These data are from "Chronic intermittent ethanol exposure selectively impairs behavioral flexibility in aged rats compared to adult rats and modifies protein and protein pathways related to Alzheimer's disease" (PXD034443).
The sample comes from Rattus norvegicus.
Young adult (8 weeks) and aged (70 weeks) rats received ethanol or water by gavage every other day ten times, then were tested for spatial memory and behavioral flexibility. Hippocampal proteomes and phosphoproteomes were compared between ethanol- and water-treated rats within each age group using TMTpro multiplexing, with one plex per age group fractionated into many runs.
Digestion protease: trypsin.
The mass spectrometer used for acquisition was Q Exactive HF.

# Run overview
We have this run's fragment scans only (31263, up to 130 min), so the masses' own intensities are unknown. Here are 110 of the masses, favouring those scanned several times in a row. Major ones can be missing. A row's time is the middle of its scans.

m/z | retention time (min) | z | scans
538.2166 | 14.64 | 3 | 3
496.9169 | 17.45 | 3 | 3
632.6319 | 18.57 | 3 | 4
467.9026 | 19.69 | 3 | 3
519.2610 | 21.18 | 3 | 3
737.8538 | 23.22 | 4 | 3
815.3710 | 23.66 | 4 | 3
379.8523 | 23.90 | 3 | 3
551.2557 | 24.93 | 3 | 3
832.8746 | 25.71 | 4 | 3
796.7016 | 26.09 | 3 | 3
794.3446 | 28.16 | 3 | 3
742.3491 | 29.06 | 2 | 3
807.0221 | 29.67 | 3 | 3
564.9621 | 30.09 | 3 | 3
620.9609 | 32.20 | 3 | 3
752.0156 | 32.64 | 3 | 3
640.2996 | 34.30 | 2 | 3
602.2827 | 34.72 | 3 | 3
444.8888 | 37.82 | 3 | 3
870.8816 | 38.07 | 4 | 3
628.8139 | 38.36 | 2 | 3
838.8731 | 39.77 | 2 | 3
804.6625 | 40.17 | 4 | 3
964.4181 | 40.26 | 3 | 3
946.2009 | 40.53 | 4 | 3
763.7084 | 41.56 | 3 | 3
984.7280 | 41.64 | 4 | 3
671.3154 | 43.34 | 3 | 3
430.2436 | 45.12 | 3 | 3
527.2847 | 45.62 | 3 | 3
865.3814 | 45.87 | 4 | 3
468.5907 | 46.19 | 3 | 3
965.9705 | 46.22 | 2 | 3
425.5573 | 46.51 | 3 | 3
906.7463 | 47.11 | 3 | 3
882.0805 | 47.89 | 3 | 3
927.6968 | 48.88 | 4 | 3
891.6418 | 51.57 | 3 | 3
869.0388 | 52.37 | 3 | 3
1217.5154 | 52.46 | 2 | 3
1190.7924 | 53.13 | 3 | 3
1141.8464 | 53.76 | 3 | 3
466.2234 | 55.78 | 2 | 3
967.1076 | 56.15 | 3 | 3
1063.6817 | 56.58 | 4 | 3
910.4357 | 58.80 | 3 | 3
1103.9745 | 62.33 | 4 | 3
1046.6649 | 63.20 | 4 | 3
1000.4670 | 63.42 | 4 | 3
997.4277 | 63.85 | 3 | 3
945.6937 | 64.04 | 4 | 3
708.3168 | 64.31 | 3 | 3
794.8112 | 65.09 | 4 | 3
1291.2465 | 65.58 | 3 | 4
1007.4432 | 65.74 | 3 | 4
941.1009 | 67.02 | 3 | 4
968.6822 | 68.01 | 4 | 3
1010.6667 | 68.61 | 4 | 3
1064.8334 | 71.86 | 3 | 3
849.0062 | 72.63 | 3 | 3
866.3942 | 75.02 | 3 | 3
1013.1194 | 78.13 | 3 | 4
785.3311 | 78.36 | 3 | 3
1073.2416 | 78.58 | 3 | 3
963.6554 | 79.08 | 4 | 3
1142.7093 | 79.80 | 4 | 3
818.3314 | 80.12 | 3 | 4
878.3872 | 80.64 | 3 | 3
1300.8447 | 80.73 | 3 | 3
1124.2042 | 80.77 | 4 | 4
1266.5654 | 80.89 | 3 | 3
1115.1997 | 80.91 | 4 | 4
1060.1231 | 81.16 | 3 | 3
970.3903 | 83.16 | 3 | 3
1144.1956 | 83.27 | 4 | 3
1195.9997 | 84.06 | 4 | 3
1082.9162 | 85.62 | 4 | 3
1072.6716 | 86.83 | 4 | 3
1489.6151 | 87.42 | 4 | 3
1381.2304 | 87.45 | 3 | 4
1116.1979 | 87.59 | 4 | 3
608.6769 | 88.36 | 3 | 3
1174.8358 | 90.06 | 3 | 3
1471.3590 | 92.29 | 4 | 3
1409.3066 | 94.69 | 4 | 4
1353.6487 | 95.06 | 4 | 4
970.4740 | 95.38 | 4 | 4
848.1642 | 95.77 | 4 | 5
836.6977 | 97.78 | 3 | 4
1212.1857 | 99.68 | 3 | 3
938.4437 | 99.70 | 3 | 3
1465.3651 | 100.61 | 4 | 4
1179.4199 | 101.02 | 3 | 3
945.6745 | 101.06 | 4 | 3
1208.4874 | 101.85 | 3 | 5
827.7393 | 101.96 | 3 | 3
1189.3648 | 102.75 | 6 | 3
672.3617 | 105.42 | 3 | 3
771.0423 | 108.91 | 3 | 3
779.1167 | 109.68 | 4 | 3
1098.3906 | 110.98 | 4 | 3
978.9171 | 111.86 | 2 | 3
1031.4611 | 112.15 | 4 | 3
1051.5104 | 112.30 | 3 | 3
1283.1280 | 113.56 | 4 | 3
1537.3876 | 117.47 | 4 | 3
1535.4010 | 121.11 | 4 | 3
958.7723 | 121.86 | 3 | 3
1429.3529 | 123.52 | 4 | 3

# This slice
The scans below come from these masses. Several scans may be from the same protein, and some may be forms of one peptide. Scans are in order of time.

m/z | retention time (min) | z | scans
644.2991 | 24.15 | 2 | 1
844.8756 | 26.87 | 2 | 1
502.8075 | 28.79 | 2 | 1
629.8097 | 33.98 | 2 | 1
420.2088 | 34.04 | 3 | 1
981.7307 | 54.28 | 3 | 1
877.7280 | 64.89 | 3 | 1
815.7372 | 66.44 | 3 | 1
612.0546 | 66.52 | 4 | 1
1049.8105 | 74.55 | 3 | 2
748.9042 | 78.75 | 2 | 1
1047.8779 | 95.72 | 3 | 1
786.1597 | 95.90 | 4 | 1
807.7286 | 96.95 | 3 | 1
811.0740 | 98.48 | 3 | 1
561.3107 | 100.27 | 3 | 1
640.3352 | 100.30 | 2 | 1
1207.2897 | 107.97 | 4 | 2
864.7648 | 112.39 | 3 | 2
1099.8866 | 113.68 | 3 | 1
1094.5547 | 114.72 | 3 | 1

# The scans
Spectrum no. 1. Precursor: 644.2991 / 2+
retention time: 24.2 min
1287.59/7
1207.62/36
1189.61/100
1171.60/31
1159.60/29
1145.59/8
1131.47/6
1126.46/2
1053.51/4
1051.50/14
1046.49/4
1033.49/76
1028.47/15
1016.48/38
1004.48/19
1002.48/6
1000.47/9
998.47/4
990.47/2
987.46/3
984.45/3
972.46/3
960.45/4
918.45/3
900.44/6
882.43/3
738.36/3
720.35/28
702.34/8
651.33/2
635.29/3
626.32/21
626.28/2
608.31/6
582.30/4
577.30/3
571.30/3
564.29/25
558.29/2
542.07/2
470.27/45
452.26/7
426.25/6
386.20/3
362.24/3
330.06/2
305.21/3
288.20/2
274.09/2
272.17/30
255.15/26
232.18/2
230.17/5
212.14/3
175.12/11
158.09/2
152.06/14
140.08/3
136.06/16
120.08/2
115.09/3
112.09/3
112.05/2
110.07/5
Peak annotations:
175.12 → y1 +R
272.17 → y2 +P
470.27 → y4 +PT
362.24 → b1 +[TMTpro]-G
564.29 → b3 +SD
651.33 → b4 +S
158.09 → y1-NH3
255.15 → y2-NH3
452.26 → y4-H2O
626.32 → y6-H3PO4
720.35 → b5-H3PO4
918.45 → b7-H3PO4
635.29 → parent-H2O++
1287.59 → parent
112.09 → R-NH3 immonium
305.21 → tag ion
Best candidate: [TMTpro]-GSDSS[Phospho]PTPR
Confidence in the match: 95%
Also possible: none
From: Syntaphilin (Snph, B5DF41)

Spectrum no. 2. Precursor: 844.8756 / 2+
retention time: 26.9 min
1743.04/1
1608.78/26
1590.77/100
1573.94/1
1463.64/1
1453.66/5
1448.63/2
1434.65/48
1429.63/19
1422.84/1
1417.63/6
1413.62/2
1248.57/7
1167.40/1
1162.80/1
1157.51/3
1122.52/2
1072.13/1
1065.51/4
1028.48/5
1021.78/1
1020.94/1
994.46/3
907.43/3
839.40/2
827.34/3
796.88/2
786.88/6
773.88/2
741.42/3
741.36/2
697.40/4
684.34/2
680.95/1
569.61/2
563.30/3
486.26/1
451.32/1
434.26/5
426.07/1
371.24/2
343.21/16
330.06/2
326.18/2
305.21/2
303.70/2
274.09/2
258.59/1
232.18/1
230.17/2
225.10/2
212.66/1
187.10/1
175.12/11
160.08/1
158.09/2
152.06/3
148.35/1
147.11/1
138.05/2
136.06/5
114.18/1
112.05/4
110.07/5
Peak annotations:
175.12 → y1 +R
343.21 → y3 +PA
434.26 → b1 +[TMTpro]-E
563.30 → b2 +E
907.43 → b6
994.46 → b7 +S
1065.51 → b8 +A
1122.52 → b9 +G
158.09 → y1-NH3
326.18 → y3-NH3
684.34 → y8-H3PO4
1028.48 → y12-H3PO4
1157.51 → y13-H3PO4
1248.57 → b11-H3PO4
305.21 → tag ion
Best candidate: [TMTpro]-EEGTGESAGGS[Phospho]PAR
Confidence in the match: 99%
Also possible: none
From: Syntaphilin (Snph, B5DF41)

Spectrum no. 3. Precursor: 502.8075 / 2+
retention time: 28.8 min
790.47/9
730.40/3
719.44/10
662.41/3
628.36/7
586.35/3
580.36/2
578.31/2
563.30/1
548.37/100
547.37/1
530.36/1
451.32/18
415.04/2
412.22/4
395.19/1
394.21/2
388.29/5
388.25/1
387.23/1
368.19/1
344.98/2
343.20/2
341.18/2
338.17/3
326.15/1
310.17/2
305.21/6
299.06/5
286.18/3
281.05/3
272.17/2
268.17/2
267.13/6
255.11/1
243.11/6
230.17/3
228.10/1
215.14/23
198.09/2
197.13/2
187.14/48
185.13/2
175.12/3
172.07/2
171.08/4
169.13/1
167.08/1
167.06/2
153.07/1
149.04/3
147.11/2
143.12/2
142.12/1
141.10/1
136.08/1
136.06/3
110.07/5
Peak annotations:
451.32 → y1 +K[TMTpro]
548.37 → y2 +P
662.41 → y3 +N
185.13 → b2 +AL
343.20 → b4 +GT
530.36 → y2-H2O
305.21 → tag ion
Best candidate: ALGTNPK[TMTpro]
Confidence in the match: 60%
Also possible: ALTGNPK[TMTpro] 35%
From: Capping protein regulator and myosin 1 linker 2 (Carmil2, A0A8I6AF10), if the peptide is right

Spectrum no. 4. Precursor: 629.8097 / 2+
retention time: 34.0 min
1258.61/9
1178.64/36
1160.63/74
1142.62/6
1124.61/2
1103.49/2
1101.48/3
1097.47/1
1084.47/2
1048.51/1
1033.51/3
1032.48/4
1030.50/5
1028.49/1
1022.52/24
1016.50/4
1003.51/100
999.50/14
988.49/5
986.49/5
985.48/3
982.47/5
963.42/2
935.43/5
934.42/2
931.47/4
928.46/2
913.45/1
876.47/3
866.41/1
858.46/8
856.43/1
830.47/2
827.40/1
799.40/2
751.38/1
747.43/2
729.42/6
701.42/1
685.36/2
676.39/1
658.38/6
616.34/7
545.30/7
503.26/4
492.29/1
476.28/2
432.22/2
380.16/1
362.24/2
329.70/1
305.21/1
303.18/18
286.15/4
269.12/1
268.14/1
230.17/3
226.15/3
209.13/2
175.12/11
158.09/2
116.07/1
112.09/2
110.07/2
Peak annotations:
175.12 → y1 +R
303.18 → y2 +Q
432.22 → y3 +E
503.26 → y4 +A
616.34 → y5 +L
362.24 → b1 +[TMTpro]-G
476.28 → b2 +N
827.40 → b5 +S[Phospho]LA
158.09 → y1-NH3
286.15 → y2-NH3
685.36 → y6-H3PO4
799.40 → y7-H3PO4
545.30 → b3-H3PO4
658.38 → b4-H3PO4
729.42 → b5-H3PO4
858.46 → b6-H3PO4
1258.61 → parent
112.09 → R-NH3 immonium
305.21 → tag ion
Best candidate: [TMTpro]-GNS[Phospho]LAEQR
Confidence in the match: 99%
Also possible: none
From: Target of myb1 like 2 membrane trafficking protein (Tom1l2, A0A8I5ZP70)

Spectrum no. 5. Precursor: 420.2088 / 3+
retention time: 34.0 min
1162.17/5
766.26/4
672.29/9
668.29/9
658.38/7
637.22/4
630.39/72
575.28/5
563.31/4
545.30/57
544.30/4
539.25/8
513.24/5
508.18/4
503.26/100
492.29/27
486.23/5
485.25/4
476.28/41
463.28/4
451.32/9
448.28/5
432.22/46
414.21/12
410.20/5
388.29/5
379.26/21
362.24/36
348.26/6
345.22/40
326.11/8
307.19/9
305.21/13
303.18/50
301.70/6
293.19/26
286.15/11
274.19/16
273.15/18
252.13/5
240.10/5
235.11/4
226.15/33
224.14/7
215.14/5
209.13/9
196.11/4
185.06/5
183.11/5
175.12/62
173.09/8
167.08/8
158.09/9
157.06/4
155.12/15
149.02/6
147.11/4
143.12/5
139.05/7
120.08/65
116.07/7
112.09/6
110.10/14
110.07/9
Same neutral mass as scan 4, at another charge and at about the same time. Recurring here: that scan's b1, b2, y1, y2, y3 and y4.
Peak annotations:
175.12 → y1 +R
303.18 → y2 +Q
432.22 → y3 +E
503.26 → y4 +A
252.13 → y4++
362.24 → b1 +[TMTpro]-G
476.28 → b2 +N
158.09 → y1-NH3
286.15 → y2-NH3
485.25 → y4-H2O
486.23 → y4-NH3
545.30 → b3-H3PO4
658.38 → b4-H3PO4
448.28 → a2
414.21 → parent-H2O+++
112.09 → R-NH3 immonium
305.21 → tag ion
Best candidate: [TMTpro]-GNS[Phospho]LAEQR
Confidence in the match: 99%
Also possible: none
From: Target of myb1 like 2 membrane trafficking protein (Tom1l2, A0A8I5ZP70)

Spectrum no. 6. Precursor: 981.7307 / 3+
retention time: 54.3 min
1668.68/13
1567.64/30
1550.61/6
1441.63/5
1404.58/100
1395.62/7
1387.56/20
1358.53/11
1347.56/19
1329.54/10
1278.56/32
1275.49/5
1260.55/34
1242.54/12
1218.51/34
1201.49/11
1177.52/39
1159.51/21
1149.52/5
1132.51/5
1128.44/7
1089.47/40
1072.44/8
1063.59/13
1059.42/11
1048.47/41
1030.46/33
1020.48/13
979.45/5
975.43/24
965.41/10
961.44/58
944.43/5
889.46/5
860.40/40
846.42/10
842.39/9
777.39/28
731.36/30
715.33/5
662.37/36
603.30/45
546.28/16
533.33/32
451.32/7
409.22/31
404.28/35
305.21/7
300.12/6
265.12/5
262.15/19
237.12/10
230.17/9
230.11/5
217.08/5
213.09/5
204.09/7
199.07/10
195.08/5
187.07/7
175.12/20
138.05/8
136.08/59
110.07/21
Peak annotations:
175.12 → y1 +R
262.15 → y2 +S
409.22 → y3 +F
546.28 → y4 +H
603.30 → y5 +G
731.36 → y6 +Q
860.40 → y7 +E
975.43 → y8 +D
1089.47 → y9 +N
1218.51 → y10 +E
1347.56 → y11 +E
1404.58 → y12 +G
1567.64 → y13 +Y
1668.68 → y14 +T
404.28 → b1 +[TMTpro]-V
533.33 → b2 +E
662.37 → b3 +E
777.39 → b4 +D
1059.42 → b6 +S[Phospho]D
1275.49 → b8 +SE
842.39 → y7-H2O
1072.44 → y9-NH3
1201.49 → y10-NH3
1329.54 → y11-H2O
1387.56 → y12-NH3
1550.61 → y13-NH3
846.42 → b5-H3PO4
961.44 → b6-H3PO4
1048.47 → b7-H3PO4
1128.44 → b7-H2O
1177.52 → b8-H3PO4
1278.56 → b9-H3PO4
1358.53 → b9-H2O
1441.63 → b10-H3PO4
187.07 → int GE
199.07 → int SE-H2O
217.08 → int SE
237.12 → int TY-CO
265.12 → int TY
110.07 → H immonium
136.08 → Y immonium
305.21 → tag ion
Best candidate: [TMTpro]-VEEDS[Phospho]DSETYGEENDEQGHFSR
Confidence in the match: 85%
Also possible: [TMTpro]-VEEDSDS[Phospho]ETYGEENDEQGHFSR 15%
From: Apoptosis, caspase activation inhibitor (Predicted), isoform CRA_a (Aven, A6HP55)

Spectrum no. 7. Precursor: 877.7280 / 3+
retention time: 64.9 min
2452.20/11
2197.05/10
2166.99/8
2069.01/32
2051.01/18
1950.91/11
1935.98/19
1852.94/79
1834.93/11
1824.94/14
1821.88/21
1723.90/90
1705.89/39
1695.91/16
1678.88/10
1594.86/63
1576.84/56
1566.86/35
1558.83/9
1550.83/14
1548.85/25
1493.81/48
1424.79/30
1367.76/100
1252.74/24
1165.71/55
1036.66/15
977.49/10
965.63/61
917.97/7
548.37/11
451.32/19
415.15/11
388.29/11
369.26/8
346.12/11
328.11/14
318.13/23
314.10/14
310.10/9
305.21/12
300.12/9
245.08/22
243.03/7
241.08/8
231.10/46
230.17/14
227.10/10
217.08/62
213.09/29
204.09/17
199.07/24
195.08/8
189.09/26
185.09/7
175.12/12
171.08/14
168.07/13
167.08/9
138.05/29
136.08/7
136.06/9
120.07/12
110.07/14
Peak annotations:
120.07 → y1 +T
369.26 → b1++ +[TMTpro]-K[TMTpro]
965.63 → b3 +LD
1036.66 → b4 +A
1165.71 → b5 +E
1252.74 → b6 +S
1367.76 → b7 +D
1424.79 → b8 +G
1821.88 → b11 +S[Phospho]TE
1950.91 → b12 +E
2166.99 → b14 +TD
231.10 → y2-H2O
318.13 → y3-H2O
1493.81 → b9-H3PO4
1594.86 → b10-H3PO4
1723.90 → b11-H3PO4
1852.94 → b12-H3PO4
977.49 → b13-H3PO4++
2069.01 → b14-H3PO4
189.09 → int ES-CO
199.07 → int ES-H2O
217.08 → int ES
245.08 → int DE
328.11 → int ETD-H2O
346.12 → int ETD
305.21 → tag ion
Best candidate: [TMTpro]-K[TMTpro]LDAESDGS[Phospho]TEETDESET
Confidence in the match: 85%
Also possible: [TMTpro]-K[TMTpro]LDAESDGST[Phospho]EETDESET 10%
From: Centriolar satellite-associated tubulin polyglutamylase complex regulator 1 (Cstpp1, Q5M9F0)

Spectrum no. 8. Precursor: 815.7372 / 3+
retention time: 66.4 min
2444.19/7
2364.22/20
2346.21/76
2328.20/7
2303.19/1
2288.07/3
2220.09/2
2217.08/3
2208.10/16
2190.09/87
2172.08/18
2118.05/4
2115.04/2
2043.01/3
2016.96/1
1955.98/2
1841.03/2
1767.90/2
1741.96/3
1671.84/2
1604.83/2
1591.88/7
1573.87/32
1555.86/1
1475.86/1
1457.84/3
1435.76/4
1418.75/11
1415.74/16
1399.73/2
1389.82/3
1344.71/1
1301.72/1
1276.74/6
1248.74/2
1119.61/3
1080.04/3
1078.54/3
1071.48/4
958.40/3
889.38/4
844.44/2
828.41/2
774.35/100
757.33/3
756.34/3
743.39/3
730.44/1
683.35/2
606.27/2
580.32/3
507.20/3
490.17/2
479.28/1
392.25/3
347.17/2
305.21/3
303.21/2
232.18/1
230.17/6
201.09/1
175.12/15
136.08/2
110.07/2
Peak annotations:
175.12 → y1 +R
347.17 → y3 +GD
507.20 → y4 +C[Carbamidomethyl]
606.27 → y5 +V
774.35 → y7 +PA
889.38 → y8 +D
392.25 → b1 +[TMTpro]-S
479.28 → b2 +S
580.32 → b3 +T
743.39 → b4 +Y
844.44 → b5 +T
1276.74 → b6 +K[TMTpro]
1389.82 → b7 +L
1671.84 → b9 +S[Phospho]D
1078.54 → b14++
490.17 → y4-NH3
756.34 → y7-H2O
757.33 → y7-NH3
958.40 → y9-H3PO4
1071.48 → y10-H3PO4
1604.83 → y12-H3PO4
1767.90 → y13-H3PO4
1955.98 → y15-H3PO4
1573.87 → b9-H3PO4
1741.96 → b11-H3PO4
1841.03 → b12-H3PO4
1248.74 → a6
136.08 → Y immonium
305.21 → tag ion
Best candidate: [TMTpro]-SSTYTK[TMTpro]LS[Phospho]DPAVC[Carbamidomethyl]GDR
Confidence in the match: 99%
Also possible: none
From: Syntaphilin (Snph, B5DF41)

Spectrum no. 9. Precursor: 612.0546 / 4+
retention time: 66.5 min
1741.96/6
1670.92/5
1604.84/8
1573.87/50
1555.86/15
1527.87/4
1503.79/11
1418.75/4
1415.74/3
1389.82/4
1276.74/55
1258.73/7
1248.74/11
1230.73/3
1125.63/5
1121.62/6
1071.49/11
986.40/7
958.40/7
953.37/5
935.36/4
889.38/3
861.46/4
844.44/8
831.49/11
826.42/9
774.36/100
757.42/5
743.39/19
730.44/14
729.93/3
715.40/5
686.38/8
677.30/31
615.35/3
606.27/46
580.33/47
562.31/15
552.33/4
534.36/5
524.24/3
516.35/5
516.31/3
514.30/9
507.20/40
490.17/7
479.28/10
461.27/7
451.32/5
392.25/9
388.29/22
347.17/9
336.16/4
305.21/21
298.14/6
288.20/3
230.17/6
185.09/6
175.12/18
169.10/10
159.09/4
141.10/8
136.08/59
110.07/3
Same neutral mass as scan 8, at another charge and at about the same time. The peaks in common include scan 8's b6, b7, y1, y3, y4, y5, y7 and y8.
Peak annotations:
175.12 → y1 +R
347.17 → y3 +GD
507.20 → y4 +C[Carbamidomethyl]
606.27 → y5 +V
677.30 → y6 +A
774.36 → y7 +P
889.38 → y8 +D
392.25 → b1 +[TMTpro]-S
479.28 → b2 +S
580.33 → b3 +T
743.39 → b4 +Y
844.44 → b5 +T
1276.74 → b6 +K[TMTpro]
1389.82 → b7 +L
490.17 → y4-NH3
958.40 → y9-H3PO4
1071.49 → y10-H3PO4
1503.79 → y11-H3PO4
1604.84 → y12-H3PO4
461.27 → b2-H2O
562.31 → b3-H2O
826.42 → b5-H2O
1258.73 → b6-H2O
729.93 → b8-H3PO4++
1573.87 → b9-H3PO4
1670.92 → b10-H3PO4
1741.96 → b11-H3PO4
552.33 → a3
715.40 → a4
1248.74 → a6
141.10 → int PA-CO
169.10 → int PA
516.35 → int TK[TMTpro]-H2O
534.36 → int TK[TMTpro]
136.08 → Y immonium
305.21 → tag ion
Best candidate: [TMTpro]-SSTYTK[TMTpro]LS[Phospho]DPAVC[Carbamidomethyl]GDR
Confidence in the match: 99%
Also possible: none
From: Syntaphilin (Snph, B5DF41)

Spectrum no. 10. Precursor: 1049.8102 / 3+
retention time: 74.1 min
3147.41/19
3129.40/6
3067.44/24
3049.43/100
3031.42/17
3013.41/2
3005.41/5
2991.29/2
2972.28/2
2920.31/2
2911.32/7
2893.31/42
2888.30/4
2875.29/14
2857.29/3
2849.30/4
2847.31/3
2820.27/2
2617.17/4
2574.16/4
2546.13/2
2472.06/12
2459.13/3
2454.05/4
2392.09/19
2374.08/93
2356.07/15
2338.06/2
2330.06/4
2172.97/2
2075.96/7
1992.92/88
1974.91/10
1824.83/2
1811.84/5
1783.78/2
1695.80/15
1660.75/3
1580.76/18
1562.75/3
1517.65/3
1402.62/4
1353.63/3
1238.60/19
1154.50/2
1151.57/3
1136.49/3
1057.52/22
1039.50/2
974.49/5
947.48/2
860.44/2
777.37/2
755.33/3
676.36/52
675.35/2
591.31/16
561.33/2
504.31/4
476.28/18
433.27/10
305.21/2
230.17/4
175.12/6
Peak annotations:
175.12 → y1 +R
476.28 → y4 +TLS
591.31 → y5 +D
777.37 → y7 +AD
947.48 → y9 +VA
1151.57 → y11 +GF
1238.60 → y12 +S
1353.63 → y13 +D
1580.76 → y15 +RA
1695.80 → y16 +D
1824.83 → y17 +E
1992.92 → y19 +PA
2472.06 → y23
433.27 → b1 +[TMTpro]-Q
504.31 → b2 +A
561.33 → b3 +G
676.36 → b4 +D
860.44 → b6 +PS
974.49 → b7 +N
1562.75 → y15-H2O
1974.91 → y19-H2O
2075.96 → y20-H3PO4
2374.08 → y23-H3PO4
2454.05 → y23-H2O
2546.13 → y25-H3PO4
2617.17 → y26-H3PO4
1057.52 → b8-H3PO4
1811.84 → b15-H3PO4
2459.13 → b22-H3PO4
2574.16 → b23-H3PO4
3147.41 → parent
305.21 → tag ion
Best candidate: [TMTpro]-QAGDPSNT[Phospho]PAEDRADSGFVAADDTLSR
Confidence in the match: 99%
Also possible: none
From: Syntaphilin (Snph, B5DF41)

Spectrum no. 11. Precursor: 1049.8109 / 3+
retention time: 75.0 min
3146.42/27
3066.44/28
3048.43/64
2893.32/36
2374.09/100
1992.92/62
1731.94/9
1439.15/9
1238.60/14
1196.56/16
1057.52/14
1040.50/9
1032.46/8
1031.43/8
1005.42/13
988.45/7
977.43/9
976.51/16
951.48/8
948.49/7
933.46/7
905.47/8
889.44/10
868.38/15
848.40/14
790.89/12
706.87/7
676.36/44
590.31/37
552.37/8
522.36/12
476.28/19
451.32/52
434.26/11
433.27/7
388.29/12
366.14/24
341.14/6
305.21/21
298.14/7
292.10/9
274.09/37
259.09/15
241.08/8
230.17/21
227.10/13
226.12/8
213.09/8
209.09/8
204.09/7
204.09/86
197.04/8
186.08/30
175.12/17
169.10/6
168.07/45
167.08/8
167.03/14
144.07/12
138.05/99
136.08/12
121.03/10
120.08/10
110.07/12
Same precursor as scan 10. The peaks in common include scan 10's b1, b4, y1, y4, y12 and y19.
Peak annotations:
175.12 → y1 +R
476.28 → y4 +TLS
1238.60 → y12
790.89 → y15++ +RAD
1992.92 → y19
433.27 → b1 +[TMTpro]-Q
676.36 → b4 +AGD
988.45 → y19-NH3++
2374.09 → y23-H3PO4
1057.52 → b8-H3PO4
298.14 → int PAE
341.14 → int AGDP
120.08 → F immonium
305.21 → tag ion
Best candidate: [TMTpro]-QAGDPSNT[Phospho]PAEDRADSGFVAADDTLSR
Confidence in the match: 65%
Also possible: [TMTpro]-QAGDPS[Phospho]NTPAEDRADSGFVAADDTLSR 25%
From: Syntaphilin (Snph, B5DF41)

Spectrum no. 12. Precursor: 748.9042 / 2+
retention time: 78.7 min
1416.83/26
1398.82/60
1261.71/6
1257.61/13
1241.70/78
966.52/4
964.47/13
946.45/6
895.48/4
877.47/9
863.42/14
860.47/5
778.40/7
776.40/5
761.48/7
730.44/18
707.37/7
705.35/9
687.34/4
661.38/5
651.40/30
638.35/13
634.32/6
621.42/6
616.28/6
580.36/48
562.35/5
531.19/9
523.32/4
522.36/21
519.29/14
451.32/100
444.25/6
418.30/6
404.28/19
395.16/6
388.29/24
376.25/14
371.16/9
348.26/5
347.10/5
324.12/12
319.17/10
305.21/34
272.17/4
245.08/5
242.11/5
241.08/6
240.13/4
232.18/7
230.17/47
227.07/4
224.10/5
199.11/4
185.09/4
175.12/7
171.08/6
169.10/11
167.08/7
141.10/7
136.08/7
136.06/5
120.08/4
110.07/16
Peak annotations:
451.32 → y1 +K[TMTpro]
522.36 → y2 +A
621.42 → y3 +V
376.25 → b1 +[TMTpro]-A
523.32 → b2 +F
638.35 → b3 +D
761.48 → y5-H3PO4
707.37 → b4-H3PO4
778.40 → b5-H3PO4
877.47 → b6-H3PO4
348.26 → a1
120.08 → F immonium
305.21 → tag ion
Best candidate: [TMTpro]-AFDS[Phospho]AVAK[TMTpro]
Confidence in the match: 99%
Also possible: none
From: MICOS complex subunit Mic60 (Immt, Q3KR86)

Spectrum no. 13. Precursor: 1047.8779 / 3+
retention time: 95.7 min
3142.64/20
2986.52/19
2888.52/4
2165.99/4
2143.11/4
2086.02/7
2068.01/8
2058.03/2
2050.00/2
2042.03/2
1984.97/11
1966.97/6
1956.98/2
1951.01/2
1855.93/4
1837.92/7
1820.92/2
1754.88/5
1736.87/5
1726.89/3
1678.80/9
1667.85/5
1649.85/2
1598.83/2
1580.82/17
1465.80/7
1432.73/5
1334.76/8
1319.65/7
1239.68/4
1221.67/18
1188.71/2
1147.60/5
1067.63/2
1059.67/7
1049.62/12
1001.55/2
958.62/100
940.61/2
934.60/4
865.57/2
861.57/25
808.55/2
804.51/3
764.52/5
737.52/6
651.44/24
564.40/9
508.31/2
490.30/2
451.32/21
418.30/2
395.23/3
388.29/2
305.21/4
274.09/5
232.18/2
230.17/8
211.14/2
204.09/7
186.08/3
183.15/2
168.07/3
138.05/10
Peak annotations:
451.32 → y1 +K[TMTpro]
564.40 → y2 +I
651.44 → y3 +S
764.52 → y4 +I
861.57 → y5 +P
958.62 → y6 +P
1059.67 → y7 +T
1188.71 → y8 +E
737.52 → b1 +[TMTpro]-K[TMTpro]
808.55 → b2 +A
865.57 → b3 +G
1147.60 → b5 +S[Phospho]D
1319.65 → b7 +GD
1432.73 → b8 +I
1678.80 → b10 +MD
940.61 → y6-H2O
934.60 → b4-H3PO4
1049.62 → b5-H3PO4
1221.67 → b7-H3PO4
1334.76 → b8-H3PO4
1465.80 → b9-H3PO4
1580.82 → b10-H3PO4
1667.85 → b11-H3PO4
1754.88 → b12-H3PO4
1855.93 → b13-H3PO4
1984.97 → b14-H3PO4
2086.02 → b15-H3PO4
2165.99 → b15-H2O
183.15 → int PI-CO
211.14 → int PI
395.23 → int PPIS
508.31 → int PPISI
305.21 → tag ion
Best candidate: [TMTpro]-K[TMTpro]AGS[Phospho]DGDIMDSSTETPPISIK[TMTpro]
Confidence in the match: 99%
Also possible: none
From: Capping protein regulator and myosin 1 linker 2 (Carmil2, A0A8I6AF10)

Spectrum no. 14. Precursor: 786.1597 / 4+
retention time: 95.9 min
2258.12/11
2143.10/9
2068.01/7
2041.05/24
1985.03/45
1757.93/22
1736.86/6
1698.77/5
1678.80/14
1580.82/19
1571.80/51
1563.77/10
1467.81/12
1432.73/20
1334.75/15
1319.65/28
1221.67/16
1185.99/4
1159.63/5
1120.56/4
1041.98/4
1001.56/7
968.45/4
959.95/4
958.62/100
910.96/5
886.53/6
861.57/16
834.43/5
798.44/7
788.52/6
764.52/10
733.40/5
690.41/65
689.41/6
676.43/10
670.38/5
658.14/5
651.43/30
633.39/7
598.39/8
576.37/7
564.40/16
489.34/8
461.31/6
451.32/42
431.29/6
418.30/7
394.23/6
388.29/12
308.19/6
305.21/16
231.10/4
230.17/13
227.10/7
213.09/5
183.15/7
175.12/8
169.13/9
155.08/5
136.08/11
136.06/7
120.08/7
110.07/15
The same neutral mass as scan 13, in a different charge state and at about the same time. Recurring here: that scan's b8, b10, y1, y2, y3, y4, y5 and y6.
Peak annotations:
451.32 → y1 +K[TMTpro]
564.40 → y2 +I
651.43 → y3 +S
764.52 → y4 +I
861.57 → y5 +P
431.29 → y5++
958.62 → y6 +P
1319.65 → b7
1432.73 → b8 +I
1563.77 → b9 +M
1678.80 → b10 +D
1041.98 → b14++
1221.67 → b7-H3PO4
1334.75 → b8-H3PO4
733.40 → b9-H3PO4++
1580.82 → b10-H3PO4
834.43 → b11-H3PO4++
968.45 → b13-H2O++
213.09 → int TE-H2O
231.10 → int TE
305.21 → tag ion
Best candidate: [TMTpro]-K[TMTpro]AGS[Phospho]DGDIMDSSTETPPISIK[TMTpro]
Confidence in the match: 99%
Also possible: none
From: Capping protein regulator and myosin 1 linker 2 (Carmil2, A0A8I6AF10)

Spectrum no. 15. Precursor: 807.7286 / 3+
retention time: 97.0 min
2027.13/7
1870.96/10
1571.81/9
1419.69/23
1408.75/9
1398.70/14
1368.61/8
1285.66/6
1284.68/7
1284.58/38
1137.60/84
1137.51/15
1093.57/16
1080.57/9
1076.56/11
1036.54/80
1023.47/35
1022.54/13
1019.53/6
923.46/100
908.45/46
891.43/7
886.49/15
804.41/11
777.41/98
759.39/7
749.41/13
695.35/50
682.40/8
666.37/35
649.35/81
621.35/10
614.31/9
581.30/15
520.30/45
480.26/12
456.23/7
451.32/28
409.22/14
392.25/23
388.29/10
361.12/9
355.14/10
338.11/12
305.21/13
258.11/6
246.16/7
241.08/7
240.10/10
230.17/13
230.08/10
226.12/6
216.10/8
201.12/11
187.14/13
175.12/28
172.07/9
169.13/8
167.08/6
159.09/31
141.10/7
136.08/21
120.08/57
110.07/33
Peak annotations:
175.12 → y1 +R
246.16 → y2 +A
409.22 → y3 +Y
480.26 → y4 +A
581.30 → y5 +T
695.35 → y6 +N
923.46 → y8 +DI
1036.54 → y9 +L
1137.60 → y10 +T
1398.70 → y12 +NF
392.25 → b1 +[TMTpro]-S
520.30 → b2 +Q
649.35 → b3 +E
777.41 → b4 +Q
908.45 → b5 +M
1023.47 → b6 +D
1137.51 → b7 +N
1284.58 → b8 +F
759.39 → b4-H2O
1368.61 → b9-NH3
621.35 → a3
749.41 → a4
216.10 → int NT
230.08 → int DN
240.10 → int QE-H2O
258.11 → int QE
361.12 → int MDN
120.08 → F immonium
136.08 → Y immonium
305.21 → tag ion
Best candidate: [TMTpro]-SQEQMDNFTLDINTAYAR
Confidence in the match: 99%
Also possible: none
From: MICOS complex subunit Mic60 (Immt, Q3KR86)

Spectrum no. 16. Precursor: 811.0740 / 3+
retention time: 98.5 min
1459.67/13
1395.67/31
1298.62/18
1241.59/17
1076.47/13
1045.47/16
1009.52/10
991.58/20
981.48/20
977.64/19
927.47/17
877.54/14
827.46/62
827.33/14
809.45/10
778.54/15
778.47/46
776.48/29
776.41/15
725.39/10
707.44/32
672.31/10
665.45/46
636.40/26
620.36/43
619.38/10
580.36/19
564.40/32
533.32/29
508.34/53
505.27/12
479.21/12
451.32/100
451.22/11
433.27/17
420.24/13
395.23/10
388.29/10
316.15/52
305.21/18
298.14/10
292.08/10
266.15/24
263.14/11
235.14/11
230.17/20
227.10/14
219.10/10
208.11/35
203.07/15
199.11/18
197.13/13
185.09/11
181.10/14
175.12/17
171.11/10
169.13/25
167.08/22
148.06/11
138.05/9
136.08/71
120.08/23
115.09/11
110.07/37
Peak annotations:
451.32 → y1 +K[TMTpro]
508.34 → y2 +G
636.40 → y3 +Q
707.44 → y4 +A
778.47 → y5 +A
877.54 → y6 +V
991.58 → y7 +N
725.39 → y11++
927.47 → y14++ +C[Carbamidomethyl]MI
203.07 → b2 +SD
316.15 → b3 +I
479.21 → b4 +Y
619.38 → y3-NH3
298.14 → b3-H2O
451.22 → a4
110.07 → H immonium
136.08 → Y immonium
305.21 → tag ion
Best candidate: SDIYVC[Carbamidomethyl]MISYAHNVAAQGK[TMTpro]
Confidence in the match: 99%
Also possible: none
From: Rab GDP dissociation inhibitor alpha (Gdi1, P50398)

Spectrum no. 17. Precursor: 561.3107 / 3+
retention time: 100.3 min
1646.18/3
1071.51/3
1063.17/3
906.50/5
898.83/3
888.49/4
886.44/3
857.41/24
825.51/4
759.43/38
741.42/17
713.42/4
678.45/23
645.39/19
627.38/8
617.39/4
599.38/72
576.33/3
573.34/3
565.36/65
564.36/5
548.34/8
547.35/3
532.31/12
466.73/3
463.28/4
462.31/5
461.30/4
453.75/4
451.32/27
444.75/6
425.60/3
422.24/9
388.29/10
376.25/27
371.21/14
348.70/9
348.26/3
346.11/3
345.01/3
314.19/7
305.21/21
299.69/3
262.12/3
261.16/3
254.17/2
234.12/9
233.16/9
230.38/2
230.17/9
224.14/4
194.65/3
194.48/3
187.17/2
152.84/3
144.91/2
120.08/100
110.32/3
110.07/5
Peak annotations:
451.32 → y1 +K[TMTpro]
565.36 → y2 +N
678.45 → y3 +L
825.51 → y4 +F
376.25 → b1 +[TMTpro]-A
463.28 → b2 +S
857.41 → b5 +S[Phospho]LN
547.35 → y2-H2O
548.34 → y2-NH3
532.31 → b3-H3PO4
645.39 → b4-H3PO4
759.43 → b5-H3PO4
906.50 → b6-H3PO4
348.26 → a1
233.16 → int FL-CO
234.12 → int NF-CO
261.16 → int FL
262.12 → int NF
120.08 → F immonium
305.21 → tag ion
Best candidate: [TMTpro]-ASS[Phospho]LNFLNK[TMTpro]
Confidence in the match: 98%
Also possible: none
From: Kinesin light chain (Klc2, A0A8I5Y868)

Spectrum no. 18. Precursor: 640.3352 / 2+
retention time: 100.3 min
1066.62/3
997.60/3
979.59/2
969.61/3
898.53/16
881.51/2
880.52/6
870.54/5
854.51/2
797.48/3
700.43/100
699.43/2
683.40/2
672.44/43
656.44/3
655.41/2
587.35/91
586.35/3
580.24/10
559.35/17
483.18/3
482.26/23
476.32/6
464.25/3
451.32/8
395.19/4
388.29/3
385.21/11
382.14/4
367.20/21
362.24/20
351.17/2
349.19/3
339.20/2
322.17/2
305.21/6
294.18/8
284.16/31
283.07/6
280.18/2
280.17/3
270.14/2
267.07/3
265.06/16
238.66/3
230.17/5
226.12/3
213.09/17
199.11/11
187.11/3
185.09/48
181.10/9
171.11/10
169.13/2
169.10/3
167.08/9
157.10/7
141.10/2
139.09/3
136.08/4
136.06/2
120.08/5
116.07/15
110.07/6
Peak annotations:
116.07 → y1 +P
283.07 → y2 +S[Phospho]
382.14 → y3 +V
483.18 → y4 +T
580.24 → y5 +P
362.24 → b1 +[TMTpro]-G
587.35 → b3 +PQ
700.43 → b4 +L
797.48 → b5 +P
898.53 → b6 +T
997.60 → b7 +V
185.09 → y2-H3PO4
265.06 → y2-H2O
284.16 → y3-H3PO4
385.21 → y4-H3PO4
482.26 → y5-H3PO4
683.40 → b4-NH3
880.52 → b6-H2O
881.51 → b6-NH3
979.59 → b7-H2O
1066.62 → b8-H3PO4
559.35 → a3
672.44 → a4
870.54 → a6
969.61 → a7
171.11 → int PT-CO
181.10 → int PT-H2O
199.11 → int PT
226.12 → int PQ
267.07 → int VS[Phospho]
339.20 → int PQL
305.21 → tag ion
Best candidate: [TMTpro]-GPQLPTVS[Phospho]P
Confidence in the match: 99%
Also possible: none
From: Microtubule-associated protein 6 (Map6, Q63560)

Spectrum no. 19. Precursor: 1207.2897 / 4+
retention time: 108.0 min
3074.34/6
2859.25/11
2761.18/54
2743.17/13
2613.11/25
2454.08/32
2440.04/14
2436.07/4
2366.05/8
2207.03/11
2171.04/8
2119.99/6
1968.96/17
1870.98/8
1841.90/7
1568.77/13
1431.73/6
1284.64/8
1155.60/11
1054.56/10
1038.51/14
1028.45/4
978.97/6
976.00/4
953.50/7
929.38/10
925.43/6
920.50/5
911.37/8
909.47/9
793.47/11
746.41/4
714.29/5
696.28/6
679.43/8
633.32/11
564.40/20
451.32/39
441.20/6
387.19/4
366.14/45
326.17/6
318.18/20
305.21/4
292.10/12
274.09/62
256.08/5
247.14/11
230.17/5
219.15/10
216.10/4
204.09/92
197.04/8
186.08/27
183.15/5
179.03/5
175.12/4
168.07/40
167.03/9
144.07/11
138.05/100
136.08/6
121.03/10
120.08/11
Peak annotations:
451.32 → y1 +K[TMTpro]
564.40 → y2 +I
679.43 → y3 +D
793.47 → y4 +N
953.50 → y5 +C[Carbamidomethyl]
1054.56 → y6 +T
1155.60 → y7 +T
1284.64 → y8 +E
1568.77 → y10 +HF
1841.90 → y13 +ATT
978.97 → y14++ +D
2119.99 → y15 +Y
2207.03 → y16 +S
2454.08 → y18 +SC[Carbamidomethyl]
2761.18 → y20 +FC[Carbamidomethyl]
247.14 → b2 +FV
318.18 → b3 +A
633.32 → b6 +ISD
746.41 → b7 +L
909.47 → b8 +Y
1038.51 → b9 +E
2436.07 → y18-H2O
2743.17 → y20-H2O
219.15 → a2
326.17 → int PID
387.19 → int AISD
441.20 → int PIDD
120.08 → F immonium
136.08 → Y immonium
305.21 → tag ion
Best candidate: FVAISDLYEPIDDGSESQVFC[Carbamidomethyl]SC[Carbamidomethyl]SYDATTHFETTC[Carbamidomethyl]NDIK[TMTpro]
Confidence in the match: 99%
Also possible: none
From: Rab GDP dissociation inhibitor alpha (Gdi1, P50398)

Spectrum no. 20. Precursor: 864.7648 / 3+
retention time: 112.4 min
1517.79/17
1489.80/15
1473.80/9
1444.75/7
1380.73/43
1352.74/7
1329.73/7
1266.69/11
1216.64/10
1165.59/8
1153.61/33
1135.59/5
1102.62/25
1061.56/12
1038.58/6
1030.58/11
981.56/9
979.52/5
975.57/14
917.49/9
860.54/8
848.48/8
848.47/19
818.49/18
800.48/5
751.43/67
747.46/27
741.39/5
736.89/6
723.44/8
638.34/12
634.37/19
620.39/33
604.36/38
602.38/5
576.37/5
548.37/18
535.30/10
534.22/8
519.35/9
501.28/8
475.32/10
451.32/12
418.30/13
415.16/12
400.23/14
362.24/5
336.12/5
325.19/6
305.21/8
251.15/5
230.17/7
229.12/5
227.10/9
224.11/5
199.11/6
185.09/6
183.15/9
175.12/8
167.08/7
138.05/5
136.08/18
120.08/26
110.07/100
Peak annotations:
175.12 → y1 +R
400.23 → y3 +PQ
501.28 → y4 +T
638.34 → y5 +H
848.47 → y7 +PI
362.24 → b1 +[TMTpro]-G
475.32 → b2 +I
604.36 → b3 +E
751.43 → b4 +F
848.48 → b5 +P
979.52 → b6 +M
1165.59 → b8 +AD
917.49 → y8-H3PO4
1030.58 → y9-H3PO4
1216.64 → y11-H3PO4
1329.73 → y12-H3PO4
1444.75 → y13-H3PO4
576.37 → a3
723.44 → a4
199.11 → int TP
229.12 → int DL
251.15 → int IH
415.16 → int PMAD
110.07 → H immonium
120.08 → F immonium
305.21 → tag ion
Best candidate: [TMTpro]-GIEFPMADLDALS[Phospho]PIHTPQR
Confidence in the match: 98%
Also possible: none
From: Target of myb1 like 2 membrane trafficking protein (Tom1l2, A0A8I5ZP70)

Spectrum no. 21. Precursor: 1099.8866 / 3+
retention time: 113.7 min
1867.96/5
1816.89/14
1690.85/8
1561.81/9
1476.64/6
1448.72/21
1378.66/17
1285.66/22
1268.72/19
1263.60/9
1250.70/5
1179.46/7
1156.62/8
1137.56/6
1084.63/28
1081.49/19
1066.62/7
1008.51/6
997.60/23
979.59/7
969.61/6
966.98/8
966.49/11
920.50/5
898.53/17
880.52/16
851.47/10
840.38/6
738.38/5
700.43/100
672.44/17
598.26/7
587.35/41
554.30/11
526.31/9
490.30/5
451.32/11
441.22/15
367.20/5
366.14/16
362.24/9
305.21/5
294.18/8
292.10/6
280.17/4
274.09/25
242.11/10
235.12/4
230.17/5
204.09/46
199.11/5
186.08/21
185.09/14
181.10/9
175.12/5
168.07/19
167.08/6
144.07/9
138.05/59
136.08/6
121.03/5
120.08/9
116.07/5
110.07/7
Compared with scan 18, the neutral mass is about 2017.98 Da heavier. Shared peaks include scan 18's b1, b3, b4, b6, b7 and y1.
Peak annotations:
116.07 → y1 +P
1179.46 → y10
1476.64 → y13 +PTV
362.24 → b1 +[TMTpro]-G
587.35 → b3 +PQ
700.43 → b4 +L
898.53 → b6 +PT
997.60 → b7 +V
1084.63 → b8 +S
1268.72 → b10 +PS
185.09 → y2-H3PO4
242.11 → y3-H3PO4
1081.49 → y10-H3PO4
1378.66 → y13-H3PO4
880.52 → b6-H2O
979.59 → b7-H2O
1066.62 → b8-H2O
1250.70 → b10-H2O
672.44 → a4
969.61 → a7
181.10 → int PT-H2O
199.11 → int PT
235.12 → int PH
294.18 → int PPV
441.22 → int PPVM[Oxidation]
554.30 → int PPVM[Oxidation]I
598.26 → int PHAEY
110.07 → H immonium
136.08 → Y immonium
305.21 → tag ion
Best candidate: [TMTpro]-GPQLPTVSPSPPVM[Oxidation]IPTVPHAEYIEGS[Phospho]P
Confidence in the match: 90%
Also possible: none
From: Microtubule-associated protein 6 (Map6, Q63560)

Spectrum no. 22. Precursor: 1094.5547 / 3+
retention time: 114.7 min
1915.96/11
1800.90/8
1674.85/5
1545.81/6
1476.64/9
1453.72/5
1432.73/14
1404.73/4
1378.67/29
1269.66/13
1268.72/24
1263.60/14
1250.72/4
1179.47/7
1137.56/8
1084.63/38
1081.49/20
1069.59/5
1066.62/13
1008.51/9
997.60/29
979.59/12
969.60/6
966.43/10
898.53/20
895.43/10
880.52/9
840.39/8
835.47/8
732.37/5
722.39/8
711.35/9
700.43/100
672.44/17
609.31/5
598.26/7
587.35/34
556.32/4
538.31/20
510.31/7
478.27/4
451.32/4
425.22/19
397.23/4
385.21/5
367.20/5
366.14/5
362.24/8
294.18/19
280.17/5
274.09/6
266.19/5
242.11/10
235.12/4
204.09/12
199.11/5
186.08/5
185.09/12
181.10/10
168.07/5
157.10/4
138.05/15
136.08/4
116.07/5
Compared with scan 21, this peptide measures about 16.00 Da lighter. Shared peaks include that scan's b4, b6, b7, b8, b10, y1, y10 and y13.
Peak annotations:
116.07 → y1 +P
1179.47 → y10
1476.64 → y13 +PTV
362.24 → b1 +[TMTpro]-G
587.35 → b3 +PQ
700.43 → b4 +L
898.53 → b6 +PT
997.60 → b7 +V
1084.63 → b8 +S
1268.72 → b10 +PS
185.09 → y2-H3PO4
242.11 → y3-H3PO4
1081.49 → y10-H3PO4
1378.67 → y13-H3PO4
1915.96 → y18-H3PO4
880.52 → b6-H2O
979.59 → b7-H2O
1066.62 → b8-H2O
1250.72 → b10-H2O
672.44 → a4
969.60 → a7
181.10 → int PT-H2O
199.11 → int PT
235.12 → int PH
294.18 → int PPV
385.21 → int PTVS
425.22 → int PPVM
478.27 → int PSPPV
538.31 → int PPVMI
598.26 → int PHAEY
609.31 → int PSPPVM
711.35 → int PHAEYI
136.08 → Y immonium
Best candidate: [TMTpro]-GPQLPTVSPSPPVMIPTVPHAEYIEGS[Phospho]P
Confidence in the match: 90%
Also possible: none
From: Microtubule-associated protein 6 (Map6, Q63560)

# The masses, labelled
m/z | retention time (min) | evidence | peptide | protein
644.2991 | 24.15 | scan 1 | [TMTpro]-GSDSS[Phospho]PTPR | Snph
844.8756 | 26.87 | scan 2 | [TMTpro]-EEGTGESAGGS[Phospho]PAR | Snph
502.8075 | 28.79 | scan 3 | ALGTNPK[TMTpro] (uncertain) | Carmil2, if the peptide is right
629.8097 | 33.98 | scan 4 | [TMTpro]-GNS[Phospho]LAEQR | Tom1l2
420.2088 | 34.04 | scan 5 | [TMTpro]-GNS[Phospho]LAEQR | Tom1l2
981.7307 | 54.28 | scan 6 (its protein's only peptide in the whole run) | [TMTpro]-VEEDS[Phospho]DSETYGEENDEQGHFSR (site uncertain) | Aven (rests on one peptide)
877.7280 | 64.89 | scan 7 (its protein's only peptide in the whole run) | [TMTpro]-K[TMTpro]LDAESDGS[Phospho]TEETDESET (site uncertain) | Cstpp1 (rests on one peptide)
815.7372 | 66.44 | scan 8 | [TMTpro]-SSTYTK[TMTpro]LS[Phospho]DPAVC[Carbamidomethyl]GDR | Snph
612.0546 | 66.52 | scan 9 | [TMTpro]-SSTYTK[TMTpro]LS[Phospho]DPAVC[Carbamidomethyl]GDR | Snph
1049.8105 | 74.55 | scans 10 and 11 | [TMTpro]-QAGDPSNT[Phospho]PAEDRADSGFVAADDTLSR | Snph
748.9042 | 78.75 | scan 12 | [TMTpro]-AFDS[Phospho]AVAK[TMTpro] | Immt
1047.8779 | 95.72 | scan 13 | [TMTpro]-K[TMTpro]AGS[Phospho]DGDIMDSSTETPPISIK[TMTpro] | Carmil2
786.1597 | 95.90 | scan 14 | [TMTpro]-K[TMTpro]AGS[Phospho]DGDIMDSSTETPPISIK[TMTpro] | Carmil2
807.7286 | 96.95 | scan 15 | [TMTpro]-SQEQMDNFTLDINTAYAR | Immt
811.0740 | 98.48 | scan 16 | SDIYVC[Carbamidomethyl]MISYAHNVAAQGK[TMTpro] | Gdi1
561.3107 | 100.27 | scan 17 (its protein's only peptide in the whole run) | [TMTpro]-ASS[Phospho]LNFLNK[TMTpro] | Klc2 (rests on one peptide)
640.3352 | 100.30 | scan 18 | [TMTpro]-GPQLPTVS[Phospho]P | Map6
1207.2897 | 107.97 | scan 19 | FVAISDLYEPIDDGSESQVFC[Carbamidomethyl]SC[Carbamidomethyl]SYDATTHFETTC[Carbamidomethyl]NDIK[TMTpro] | Gdi1
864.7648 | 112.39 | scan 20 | [TMTpro]-GIEFPMADLDALS[Phospho]PIHTPQR | Tom1l2
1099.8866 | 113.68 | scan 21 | [TMTpro]-GPQLPTVSPSPPVM[Oxidation]IPTVPHAEYIEGS[Phospho]P | Map6
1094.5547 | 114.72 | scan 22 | [TMTpro]-GPQLPTVSPSPPVMIPTVPHAEYIEGS[Phospho]P | Map6

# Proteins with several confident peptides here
- Scans 1, 2, 8, 9, 10 and 11: 4 peptides of Syntaphilin (Snph, B5DF41). These scans cover residues 45-53, 194-207 and 212-254 of its 504 residues.
- Scans 4, 5 and 20: 2 peptides of Target of myb1 like 2 membrane trafficking protein (Tom1l2, A0A8I5ZP70). These scans cover residues 148-167 and 392-399 of its 528 residues.
- Scans 12 and 15: 2 peptides of MICOS complex subunit Mic60 (Immt, Q3KR86). These scans cover residues 396-403 and 480-497 of its 609 residues.
- Scans 16 and 19: 2 peptides of Rab GDP dissociation inhibitor alpha (Gdi1, P50398). These scans cover residues 330-348 and 380-418 of its 447 residues.
- Scans 18, 21 and 22: 2 peptides of Microtubule-associated protein 6 (Map6, Q63560). These scans cover residues 925-952 of its 952 residues.